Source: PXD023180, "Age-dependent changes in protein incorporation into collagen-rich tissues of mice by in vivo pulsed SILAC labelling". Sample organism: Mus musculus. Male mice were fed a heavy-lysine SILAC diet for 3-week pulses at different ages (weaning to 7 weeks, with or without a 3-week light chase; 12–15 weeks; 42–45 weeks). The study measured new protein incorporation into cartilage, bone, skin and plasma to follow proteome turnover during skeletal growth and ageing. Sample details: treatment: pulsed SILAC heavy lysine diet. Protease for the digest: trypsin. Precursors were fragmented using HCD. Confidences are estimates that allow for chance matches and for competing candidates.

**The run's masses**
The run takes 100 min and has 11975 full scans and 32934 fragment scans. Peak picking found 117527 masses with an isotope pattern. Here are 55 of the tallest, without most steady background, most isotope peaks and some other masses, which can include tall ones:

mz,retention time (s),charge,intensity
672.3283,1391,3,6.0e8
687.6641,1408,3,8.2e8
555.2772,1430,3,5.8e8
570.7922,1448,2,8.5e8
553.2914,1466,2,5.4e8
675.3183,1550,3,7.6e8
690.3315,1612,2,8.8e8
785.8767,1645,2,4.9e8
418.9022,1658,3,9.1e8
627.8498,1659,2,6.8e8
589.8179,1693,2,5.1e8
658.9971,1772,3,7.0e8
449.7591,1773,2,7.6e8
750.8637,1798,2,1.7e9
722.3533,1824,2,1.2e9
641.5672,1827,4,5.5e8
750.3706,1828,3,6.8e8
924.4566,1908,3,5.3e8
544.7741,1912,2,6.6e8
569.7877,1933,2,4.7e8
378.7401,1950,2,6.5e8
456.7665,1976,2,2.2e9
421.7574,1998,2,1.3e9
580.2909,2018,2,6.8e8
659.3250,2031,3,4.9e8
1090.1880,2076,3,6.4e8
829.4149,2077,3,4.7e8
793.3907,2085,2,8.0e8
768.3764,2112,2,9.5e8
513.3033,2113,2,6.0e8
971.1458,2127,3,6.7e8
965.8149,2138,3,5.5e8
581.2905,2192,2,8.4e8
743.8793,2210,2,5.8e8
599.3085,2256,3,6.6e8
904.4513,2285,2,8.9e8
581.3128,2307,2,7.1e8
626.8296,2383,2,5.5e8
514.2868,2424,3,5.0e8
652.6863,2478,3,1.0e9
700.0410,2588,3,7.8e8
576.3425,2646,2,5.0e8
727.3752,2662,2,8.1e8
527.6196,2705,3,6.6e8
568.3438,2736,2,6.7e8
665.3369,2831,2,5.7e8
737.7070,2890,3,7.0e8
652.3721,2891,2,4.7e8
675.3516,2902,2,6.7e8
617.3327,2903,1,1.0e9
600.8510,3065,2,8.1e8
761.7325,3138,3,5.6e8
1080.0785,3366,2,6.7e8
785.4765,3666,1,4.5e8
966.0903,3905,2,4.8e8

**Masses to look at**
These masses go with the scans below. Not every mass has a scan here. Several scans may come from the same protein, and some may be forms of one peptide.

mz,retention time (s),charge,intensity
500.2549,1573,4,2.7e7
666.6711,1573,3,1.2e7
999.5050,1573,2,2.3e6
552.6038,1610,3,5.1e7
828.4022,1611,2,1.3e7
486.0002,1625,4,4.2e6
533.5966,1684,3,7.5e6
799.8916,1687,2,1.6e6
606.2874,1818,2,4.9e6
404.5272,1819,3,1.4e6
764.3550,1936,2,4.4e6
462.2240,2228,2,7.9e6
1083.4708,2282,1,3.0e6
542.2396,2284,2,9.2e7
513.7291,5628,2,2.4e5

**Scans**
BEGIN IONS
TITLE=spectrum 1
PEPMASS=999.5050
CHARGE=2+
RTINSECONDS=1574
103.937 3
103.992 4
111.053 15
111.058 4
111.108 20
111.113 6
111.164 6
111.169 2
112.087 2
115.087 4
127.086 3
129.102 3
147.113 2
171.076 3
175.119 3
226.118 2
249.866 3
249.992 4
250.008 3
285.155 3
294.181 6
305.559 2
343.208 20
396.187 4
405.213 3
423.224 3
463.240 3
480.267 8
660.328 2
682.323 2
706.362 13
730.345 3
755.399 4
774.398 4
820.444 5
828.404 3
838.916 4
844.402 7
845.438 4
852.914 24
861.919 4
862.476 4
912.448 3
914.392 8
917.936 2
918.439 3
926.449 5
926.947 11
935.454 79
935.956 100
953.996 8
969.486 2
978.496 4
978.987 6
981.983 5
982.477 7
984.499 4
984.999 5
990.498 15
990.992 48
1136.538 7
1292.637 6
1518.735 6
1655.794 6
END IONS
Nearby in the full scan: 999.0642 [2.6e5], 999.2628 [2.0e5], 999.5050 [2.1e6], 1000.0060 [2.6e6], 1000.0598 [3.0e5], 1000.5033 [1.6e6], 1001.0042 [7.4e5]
Proposed sequence: SVRHPERPGASAAC(+57.02)VEFK, 99%
Peak labels: 147.11: y1, 294.18: y2, 423.22: y3, 682.32: y5, 1136.54: y11, 1292.64: y12, 1518.74: y14, 1655.79: y15, 828.40: y15++, 343.21: b3, 480.27: b4, 706.36: b6, 852.91: b16++, 926.45: b17++, 129.10: y1-H2O, 405.21: y3-H2O, 463.24: b4-NH3, 845.44: b7-NH3, 730.35: b14-NH3++, 844.40: b16-NH3++, 917.94: b17-NH3++, 990.50: prec-H2O++, 990.99: prec-NH3++, 226.12: int PGA, 112.09: imm R-NH3, 918.44: b17-NH3++ iso1, 926.95: b17++ iso1

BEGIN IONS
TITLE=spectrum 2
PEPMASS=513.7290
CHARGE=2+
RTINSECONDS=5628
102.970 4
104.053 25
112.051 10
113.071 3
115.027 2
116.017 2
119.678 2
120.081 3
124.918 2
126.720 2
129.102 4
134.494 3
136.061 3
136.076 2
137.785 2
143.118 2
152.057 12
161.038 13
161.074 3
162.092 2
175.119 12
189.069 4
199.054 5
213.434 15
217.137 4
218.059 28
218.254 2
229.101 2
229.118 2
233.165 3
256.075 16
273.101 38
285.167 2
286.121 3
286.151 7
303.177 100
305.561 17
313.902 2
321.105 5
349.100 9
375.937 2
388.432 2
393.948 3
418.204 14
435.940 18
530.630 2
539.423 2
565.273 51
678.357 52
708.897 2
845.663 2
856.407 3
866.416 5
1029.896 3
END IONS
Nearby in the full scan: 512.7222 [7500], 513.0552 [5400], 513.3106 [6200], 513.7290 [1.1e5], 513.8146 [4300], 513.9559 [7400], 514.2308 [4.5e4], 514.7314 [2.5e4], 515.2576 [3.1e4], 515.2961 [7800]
Proposed sequence: CGGMLFDQR, 99%
Peak labels: 175.12: y1, 303.18: y2, 418.20: y3, 565.27: y4, 678.36: y5, 866.42: y7, 161.04: b2, 218.06: b3, 349.10: b4, 285.17: y2-H2O, 286.15: y2-NH3, 321.11: a4, 161.07: int GM-CO, 189.07: int GM, 104.05: imm M, 120.08: imm F

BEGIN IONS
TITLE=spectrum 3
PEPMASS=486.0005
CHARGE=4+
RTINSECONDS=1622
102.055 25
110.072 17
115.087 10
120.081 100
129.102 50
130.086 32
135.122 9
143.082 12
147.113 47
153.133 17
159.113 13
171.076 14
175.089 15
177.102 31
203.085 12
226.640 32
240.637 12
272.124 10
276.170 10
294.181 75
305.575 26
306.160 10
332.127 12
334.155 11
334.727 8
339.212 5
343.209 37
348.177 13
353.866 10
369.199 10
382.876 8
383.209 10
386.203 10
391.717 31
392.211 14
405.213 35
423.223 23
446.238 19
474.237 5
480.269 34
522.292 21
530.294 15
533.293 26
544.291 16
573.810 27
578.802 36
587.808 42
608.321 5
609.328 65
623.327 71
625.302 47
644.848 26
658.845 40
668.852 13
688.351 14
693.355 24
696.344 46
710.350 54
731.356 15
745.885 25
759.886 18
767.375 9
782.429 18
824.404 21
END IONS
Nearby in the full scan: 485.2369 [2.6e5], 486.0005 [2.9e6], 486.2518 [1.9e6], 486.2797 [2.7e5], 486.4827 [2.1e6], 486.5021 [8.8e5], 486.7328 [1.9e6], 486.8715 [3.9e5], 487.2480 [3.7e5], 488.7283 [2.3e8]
Relative to scan 1, this peptide measures about 57.02 Da lighter. The peaks in common include scan 1's b3, b4, y1, y2 and y3. Moved by the same mass, divided by the ion's charge: that scan's b16++ to 824.40, y5 to 625.30.
Proposed sequence: SVRHPERPGASAACVEFK, 99%
Peak labels: 147.11: y1, 294.18: y2, 423.22: y3, 522.29: y4, 625.30: y5, 696.34: y6, 767.38: y7, 731.36: y14++, 343.21: b3, 480.27: b4, 240.64: b4++, 544.29: b10++, 587.81: b11++, 392.21: b11+++, 623.33: b12++, 658.85: b13++, 710.35: b14++, 759.89: b15++, 824.40: b16++, 129.10: y1-H2O, 130.09: y1-NH3, 276.17: y2-H2O, 405.21: y3-H2O, 688.35: b6-H2O, 578.80: b11-H2O++, 159.11: a2, 115.09: int AA-CO, 143.08: int AA, 175.09: int CV-CO, 203.09: int CV, 332.13: int CVE, 102.06: imm E, 110.07: imm H, 120.08: imm F

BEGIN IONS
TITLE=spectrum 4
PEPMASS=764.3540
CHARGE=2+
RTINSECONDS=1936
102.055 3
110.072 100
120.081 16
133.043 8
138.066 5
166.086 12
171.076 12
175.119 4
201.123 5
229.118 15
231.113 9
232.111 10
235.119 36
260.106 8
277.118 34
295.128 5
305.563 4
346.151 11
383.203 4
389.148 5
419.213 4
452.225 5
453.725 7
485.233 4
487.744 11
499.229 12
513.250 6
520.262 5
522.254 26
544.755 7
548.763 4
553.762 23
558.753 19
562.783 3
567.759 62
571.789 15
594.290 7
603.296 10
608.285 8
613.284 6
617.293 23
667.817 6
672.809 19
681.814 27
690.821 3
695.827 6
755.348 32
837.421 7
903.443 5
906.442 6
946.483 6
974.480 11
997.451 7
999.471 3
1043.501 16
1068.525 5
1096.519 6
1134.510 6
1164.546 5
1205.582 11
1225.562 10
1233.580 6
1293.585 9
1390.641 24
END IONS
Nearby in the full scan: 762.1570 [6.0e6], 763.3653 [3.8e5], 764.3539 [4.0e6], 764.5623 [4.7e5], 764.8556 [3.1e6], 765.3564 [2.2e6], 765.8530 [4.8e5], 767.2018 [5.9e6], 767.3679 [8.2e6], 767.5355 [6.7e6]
Proposed sequence: HPERPGASAAC(+57.02)VEF, 99%
Peak labels: 166.09: y1, 295.13: y2, 1164.55: y11, 1293.59: y12, 1390.64: y13, 695.83: y13++, 235.12: b2, 520.26: b4, 903.44: b9, 452.23: b9++, 974.48: b10, 487.74: b10++, 1134.51: b11, 567.76: b11++, 1233.58: b12, 617.29: b12++, 681.81: b13++, 277.12: y2-H2O, 346.15: b3-H2O, 558.75: b11-H2O++, 608.29: b12-H2O++, 672.81: b13-H2O++, 946.48: a10, 1205.58: a12, 755.35: prec-H2O++, 201.12: int VE-CO, 229.12: int VE, 232.11: int C(+57.02)V-CO, 260.11: int C(+57.02)V, 383.20: int PER, 389.15: int C(+57.02)VE, 102.06: imm E, 110.07: imm H, 120.08: imm F, 133.04: imm C(cam)

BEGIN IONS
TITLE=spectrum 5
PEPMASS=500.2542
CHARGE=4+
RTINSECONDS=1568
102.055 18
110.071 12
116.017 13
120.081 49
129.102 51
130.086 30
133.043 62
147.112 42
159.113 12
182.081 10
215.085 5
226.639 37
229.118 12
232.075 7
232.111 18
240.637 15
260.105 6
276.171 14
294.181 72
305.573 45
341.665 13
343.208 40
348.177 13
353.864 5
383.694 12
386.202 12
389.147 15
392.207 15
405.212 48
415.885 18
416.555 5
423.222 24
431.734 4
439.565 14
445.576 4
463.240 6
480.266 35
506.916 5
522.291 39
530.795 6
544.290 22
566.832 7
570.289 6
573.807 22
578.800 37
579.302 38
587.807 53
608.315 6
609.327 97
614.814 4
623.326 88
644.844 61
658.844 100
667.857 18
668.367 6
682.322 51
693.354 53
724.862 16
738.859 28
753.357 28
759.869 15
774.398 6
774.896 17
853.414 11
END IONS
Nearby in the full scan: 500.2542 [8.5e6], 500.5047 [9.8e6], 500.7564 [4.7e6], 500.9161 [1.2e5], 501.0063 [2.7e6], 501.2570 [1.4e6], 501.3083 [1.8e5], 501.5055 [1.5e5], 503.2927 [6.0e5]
Same neutral mass as scan 1, at another charge and at about the same time. Shared peaks include scan 1's b3, b4, y1, y2, y3 and y5.
Proposed sequence: SVRHPERPGASAAC(+57.02)VEFK, 99%
Peak labels: 147.11: y1, 294.18: y2, 423.22: y3, 522.29: y4, 682.32: y5, 341.67: y5++, 753.36: y6, 759.87: y14++, 506.92: y14+++, 343.21: b3, 480.27: b4, 240.64: b4++, 431.73: b7++, 544.29: b10++, 587.81: b11++, 392.21: b11+++, 623.33: b12++, 415.89: b12+++, 658.84: b13++, 439.57: b13+++, 738.86: b14++, 129.10: y1-H2O, 130.09: y1-NH3, 276.17: y2-H2O, 405.21: y3-H2O, 463.24: b4-NH3, 578.80: b11-H2O++, 614.81: b12-NH3++, 159.11: a2, 229.12: int VE, 232.08: int AC(+57.02), 232.11: int C(+57.02)V-CO, 260.11: int C(+57.02)V, 389.15: int C(+57.02)VE, 608.32: int PERPGA, 102.06: imm E, 110.07: imm H, 120.08: imm F, 133.04: imm C(cam), 579.30: b11-H2O++ iso1

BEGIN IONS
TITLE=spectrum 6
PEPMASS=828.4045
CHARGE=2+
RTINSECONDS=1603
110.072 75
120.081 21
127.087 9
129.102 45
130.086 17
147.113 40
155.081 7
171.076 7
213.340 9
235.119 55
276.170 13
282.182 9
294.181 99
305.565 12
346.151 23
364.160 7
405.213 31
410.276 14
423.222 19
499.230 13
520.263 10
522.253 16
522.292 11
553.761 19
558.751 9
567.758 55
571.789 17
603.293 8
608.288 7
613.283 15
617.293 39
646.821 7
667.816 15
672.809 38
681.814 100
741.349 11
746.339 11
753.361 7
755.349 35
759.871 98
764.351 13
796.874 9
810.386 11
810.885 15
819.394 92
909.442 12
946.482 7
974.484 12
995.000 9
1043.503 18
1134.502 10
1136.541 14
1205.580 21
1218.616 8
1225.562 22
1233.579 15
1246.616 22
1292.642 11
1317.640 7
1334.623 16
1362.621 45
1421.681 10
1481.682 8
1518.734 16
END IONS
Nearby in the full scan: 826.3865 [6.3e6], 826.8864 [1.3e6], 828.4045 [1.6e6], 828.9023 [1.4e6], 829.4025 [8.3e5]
Compared with scan 4, the neutral mass is about 128.10 Da heavier. The peaks in common include that scan's b2, b4, b10, b11, b11++, b12, b12++ and b13++. Shifted by that mass: that scan's y1 to 294.18 (y2 here), y2 to 423.22 (y3 here), y11 to 1292.64 (y12 here), y12 to 1421.68 (y13 here), y13 to 1518.73 (y14 here).
Proposed sequence: HPERPGASAAC(+57.02)VEFK, 99%
Peak labels: 147.11: y1, 294.18: y2, 423.22: y3, 522.29: y4, 753.36: y6, 1136.54: y11, 1292.64: y12, 646.82: y12++, 1421.68: y13, 1518.73: y14, 759.87: y14++, 235.12: b2, 364.16: b3, 520.26: b4, 974.48: b10, 1134.50: b11, 567.76: b11++, 1233.58: b12, 617.29: b12++, 1362.62: b13, 681.81: b13++, 755.35: b14++, 129.10: y1-H2O, 130.09: y1-NH3, 276.17: y2-H2O, 405.21: y3-H2O, 346.15: b3-H2O, 558.75: b11-H2O++, 608.29: b12-H2O++, 672.81: b13-H2O++, 746.34: b14-H2O++, 946.48: a10, 1205.58: a12, 1334.62: a13, 819.39: prec-H2O++, 127.09: int PG-CO, 155.08: int PG, 110.07: imm H, 120.08: imm F

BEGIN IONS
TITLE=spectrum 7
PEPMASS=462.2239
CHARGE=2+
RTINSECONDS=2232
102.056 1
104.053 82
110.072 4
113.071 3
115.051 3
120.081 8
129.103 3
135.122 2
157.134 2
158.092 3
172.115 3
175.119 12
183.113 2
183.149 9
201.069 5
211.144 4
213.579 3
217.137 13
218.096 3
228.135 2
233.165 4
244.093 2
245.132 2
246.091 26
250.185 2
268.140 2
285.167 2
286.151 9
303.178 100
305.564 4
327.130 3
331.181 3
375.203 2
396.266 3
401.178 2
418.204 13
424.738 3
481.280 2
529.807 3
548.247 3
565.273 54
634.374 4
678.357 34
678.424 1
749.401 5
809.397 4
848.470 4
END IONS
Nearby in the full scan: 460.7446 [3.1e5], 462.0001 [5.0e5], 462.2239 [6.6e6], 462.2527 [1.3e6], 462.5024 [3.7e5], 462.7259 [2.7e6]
Relative to scan 2, this peptide measures about 103.01 Da lighter. Shared peaks include that scan's y1, y2, y3, y4 and y5. Shifted by that mass: scan 2's b3 to 115.05 (b2 here), b4 to 246.09 (b3 here).
Proposed sequence: GGMLFDQR, 99%
Peak labels: 175.12: y1, 303.18: y2, 418.20: y3, 565.27: y4, 678.36: y5, 809.40: y6, 115.05: b2, 246.09: b3, 158.09: y1-NH3, 285.17: y2-H2O, 286.15: y2-NH3, 401.18: y3-NH3, 548.25: y4-NH3, 218.10: a3, 217.14: int ML-CO, 244.09: int DQ, 245.13: int ML, 104.05: imm M, 120.08: imm F

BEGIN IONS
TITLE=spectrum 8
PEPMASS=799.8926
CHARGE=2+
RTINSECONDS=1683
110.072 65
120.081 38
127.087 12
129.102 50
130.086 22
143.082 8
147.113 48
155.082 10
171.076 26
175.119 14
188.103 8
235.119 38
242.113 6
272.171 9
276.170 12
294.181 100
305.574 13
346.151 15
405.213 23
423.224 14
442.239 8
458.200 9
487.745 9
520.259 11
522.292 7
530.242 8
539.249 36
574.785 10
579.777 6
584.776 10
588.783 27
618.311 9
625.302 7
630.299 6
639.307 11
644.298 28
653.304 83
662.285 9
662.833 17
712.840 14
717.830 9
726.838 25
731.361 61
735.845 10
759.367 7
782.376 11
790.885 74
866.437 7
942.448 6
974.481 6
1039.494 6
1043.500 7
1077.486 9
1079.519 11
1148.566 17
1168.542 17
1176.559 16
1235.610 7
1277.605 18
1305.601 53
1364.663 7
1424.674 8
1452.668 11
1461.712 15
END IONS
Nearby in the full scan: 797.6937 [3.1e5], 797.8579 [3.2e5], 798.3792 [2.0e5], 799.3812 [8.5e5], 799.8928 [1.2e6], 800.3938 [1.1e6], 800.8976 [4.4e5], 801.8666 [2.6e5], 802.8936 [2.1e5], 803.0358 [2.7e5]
Compared with scan 6, this peptide measures about 57.02 Da lighter. The peaks in common include that scan's b2, b4, b10, y1, y2, y3 and y4. Shifted by that mass, divided by the ion's charge: scan 6's b11 to 1077.49, b11++ to 539.25, b12 to 1176.56, b12++ to 588.78, b13 to 1305.60.
Proposed sequence: HPERPGASAACVEFK, 99%
Peak labels: 147.11: y1, 294.18: y2, 423.22: y3, 522.29: y4, 625.30: y5, 1079.52: y11, 1235.61: y12, 618.31: y12++, 1364.66: y13, 1461.71: y14, 731.36: y14++, 235.12: b2, 520.26: b4, 974.48: b10, 487.75: b10++, 1077.49: b11, 539.25: b11++, 1176.56: b12, 588.78: b12++, 1305.60: b13, 653.30: b13++, 1452.67: b14, 726.84: b14++, 129.10: y1-H2O, 130.09: y1-NH3, 276.17: y2-H2O, 405.21: y3-H2O, 346.15: b3-H2O, 530.24: b11-H2O++, 579.78: b12-H2O++, 644.30: b13-H2O++, 717.83: b14-H2O++, 1148.57: a12, 1277.61: a13, 1424.67: a14, 790.89: prec-H2O++, 127.09: int PG-CO, 143.08: int AA, 155.08: int PG, 110.07: imm H, 120.08: imm F

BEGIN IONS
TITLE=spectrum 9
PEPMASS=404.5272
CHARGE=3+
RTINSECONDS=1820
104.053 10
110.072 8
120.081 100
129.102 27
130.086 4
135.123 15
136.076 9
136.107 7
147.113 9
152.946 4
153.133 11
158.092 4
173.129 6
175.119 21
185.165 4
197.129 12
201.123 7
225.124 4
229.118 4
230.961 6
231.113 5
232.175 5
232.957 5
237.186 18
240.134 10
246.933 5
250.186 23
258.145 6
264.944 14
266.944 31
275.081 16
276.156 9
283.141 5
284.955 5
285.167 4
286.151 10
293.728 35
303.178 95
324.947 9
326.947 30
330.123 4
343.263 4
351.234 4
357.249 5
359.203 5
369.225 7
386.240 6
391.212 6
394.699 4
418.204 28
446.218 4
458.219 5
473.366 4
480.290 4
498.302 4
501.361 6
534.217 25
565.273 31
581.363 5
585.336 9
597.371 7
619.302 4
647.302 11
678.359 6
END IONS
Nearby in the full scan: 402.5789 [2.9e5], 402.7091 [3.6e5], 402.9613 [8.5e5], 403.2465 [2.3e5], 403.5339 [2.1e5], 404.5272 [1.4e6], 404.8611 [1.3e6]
Relative to scan 2, the neutral mass is about 185.12 Da heavier. Shared peaks include that scan's y1, y2, y3, y4 and y5. Shifted by that mass: that scan's b4 to 534.22 (b5 here).
Proposed sequence: KC(+57.02)GGMLFDQR, 99%
Peak labels: 175.12: y1, 303.18: y2, 418.20: y3, 565.27: y4, 283.14: y4++, 678.36: y5, 534.22: b5, 647.30: b6, 158.09: y1-NH3, 285.17: y2-H2O, 286.15: y2-NH3, 619.30: a6, 275.08: int C(+57.02)GG, 104.05: imm M, 120.08: imm F

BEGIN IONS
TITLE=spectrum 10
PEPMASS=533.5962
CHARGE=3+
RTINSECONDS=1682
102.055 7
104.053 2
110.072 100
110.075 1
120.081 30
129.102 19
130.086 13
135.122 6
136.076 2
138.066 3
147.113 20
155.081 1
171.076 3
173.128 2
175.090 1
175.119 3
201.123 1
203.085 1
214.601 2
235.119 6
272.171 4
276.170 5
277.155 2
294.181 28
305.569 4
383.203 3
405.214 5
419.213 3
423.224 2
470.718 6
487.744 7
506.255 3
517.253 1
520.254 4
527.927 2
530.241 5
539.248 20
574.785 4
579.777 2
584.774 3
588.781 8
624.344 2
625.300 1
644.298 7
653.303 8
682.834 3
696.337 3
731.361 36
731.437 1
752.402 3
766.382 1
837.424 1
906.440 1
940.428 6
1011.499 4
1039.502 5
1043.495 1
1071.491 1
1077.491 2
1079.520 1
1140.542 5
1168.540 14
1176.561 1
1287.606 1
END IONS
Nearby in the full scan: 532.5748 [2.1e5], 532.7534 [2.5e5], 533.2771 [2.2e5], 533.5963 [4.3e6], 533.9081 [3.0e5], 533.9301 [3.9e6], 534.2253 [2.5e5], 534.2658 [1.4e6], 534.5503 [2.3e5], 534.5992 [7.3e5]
Same neutral mass as scan 8, in a different charge state and at about the same time. Shared peaks include scan 8's b12++, b13++, y1, y2, y3, y5, y11 and y14++.
Proposed sequence: HPERPGASAACVEFK, 99%
Peak labels: 147.11: y1, 294.18: y2, 423.22: y3, 625.30: y5, 696.34: y6, 1079.52: y11, 682.83: y13++, 731.36: y14++, 235.12: b2, 487.74: b10++, 1077.49: b11, 539.25: b11++, 1176.56: b12, 588.78: b12++, 653.30: b13++, 129.10: y1-H2O, 130.09: y1-NH3, 276.17: y2-H2O, 277.16: y2-NH3, 405.21: y3-H2O, 530.24: b11-H2O++, 579.78: b12-H2O++, 644.30: b13-H2O++, 155.08: int PG, 175.09: int CV-CO, 203.09: int CV, 383.20: int PER, 102.06: imm E, 110.07: imm H, 120.08: imm F

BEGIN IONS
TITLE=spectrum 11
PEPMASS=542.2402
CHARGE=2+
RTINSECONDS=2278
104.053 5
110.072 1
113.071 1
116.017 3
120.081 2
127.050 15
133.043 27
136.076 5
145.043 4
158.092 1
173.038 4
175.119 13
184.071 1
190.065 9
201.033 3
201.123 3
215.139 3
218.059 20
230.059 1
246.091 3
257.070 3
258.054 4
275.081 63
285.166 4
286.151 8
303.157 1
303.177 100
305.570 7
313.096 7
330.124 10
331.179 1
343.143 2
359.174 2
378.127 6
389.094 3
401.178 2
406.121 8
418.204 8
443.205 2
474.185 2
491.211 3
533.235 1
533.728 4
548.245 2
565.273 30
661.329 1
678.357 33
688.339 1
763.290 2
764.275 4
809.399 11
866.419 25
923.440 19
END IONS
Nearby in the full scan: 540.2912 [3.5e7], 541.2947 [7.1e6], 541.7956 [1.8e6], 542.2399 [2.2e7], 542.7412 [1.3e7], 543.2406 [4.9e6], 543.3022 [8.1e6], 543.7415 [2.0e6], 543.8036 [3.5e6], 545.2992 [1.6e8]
Relative to scan 2, the neutral mass is about 57.02 Da heavier. Recurring here: scan 2's y1, y2, y3, y4, y5 and y7. Moved by the same mass: that scan's b2 to 218.06, b3 to 275.08, b4 to 406.12.
Proposed sequence: C(+57.02)GGMLFDQR, 99%
Peak labels: 175.12: y1, 303.18: y2, 418.20: y3, 565.27: y4, 678.36: y5, 809.40: y6, 866.42: y7, 923.44: y8, 218.06: b2, 275.08: b3, 406.12: b4, 158.09: y1-NH3, 285.17: y2-H2O, 286.15: y2-NH3, 401.18: y3-NH3, 548.25: y4-NH3, 661.33: y5-NH3, 257.07: b3-H2O, 763.29: b7-H2O, 133.04: a1, 190.07: a2, 378.13: a4, 533.24: prec-H2O++, 533.73: prec-NH3++, 246.09: int GGM, 359.17: int GGML, 104.05: imm M, 120.08: imm F

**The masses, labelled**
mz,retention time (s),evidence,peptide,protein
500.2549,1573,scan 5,SVRHPERPGASAAC(+57.02)VEFK,Cilp2
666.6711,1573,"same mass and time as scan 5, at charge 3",SVRHPERPGASAAC(+57.02)VEFK,Cilp2
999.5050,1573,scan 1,SVRHPERPGASAAC(+57.02)VEFK,Cilp2
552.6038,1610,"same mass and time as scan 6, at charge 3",HPERPGASAAC(+57.02)VEFK,Cilp2
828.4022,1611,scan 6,HPERPGASAAC(+57.02)VEFK,Cilp2
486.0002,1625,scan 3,SVRHPERPGASAACVEFK,Cilp2
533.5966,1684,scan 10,HPERPGASAACVEFK,Cilp2
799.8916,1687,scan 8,HPERPGASAACVEFK,Cilp2
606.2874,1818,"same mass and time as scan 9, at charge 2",KC(+57.02)GGMLFDQR,Cilp2
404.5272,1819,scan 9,KC(+57.02)GGMLFDQR,Cilp2
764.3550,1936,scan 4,HPERPGASAAC(+57.02)VEF,Cilp2
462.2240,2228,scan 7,GGMLFDQR,Cilp2
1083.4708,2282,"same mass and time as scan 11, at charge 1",C(+57.02)GGMLFDQR,Cilp2
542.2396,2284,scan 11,C(+57.02)GGMLFDQR,Cilp2
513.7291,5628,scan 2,CGGMLFDQR,Cilp2

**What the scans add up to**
- Scans 1, 2, 3, 4, 5, 6, 7, 8, 9, 10 and 11: 6 peptides of Cartilage intermediate layer protein 2 (Cilp2, D3Z7H8). These scans cover residues 983-1009 of its 1162 residues.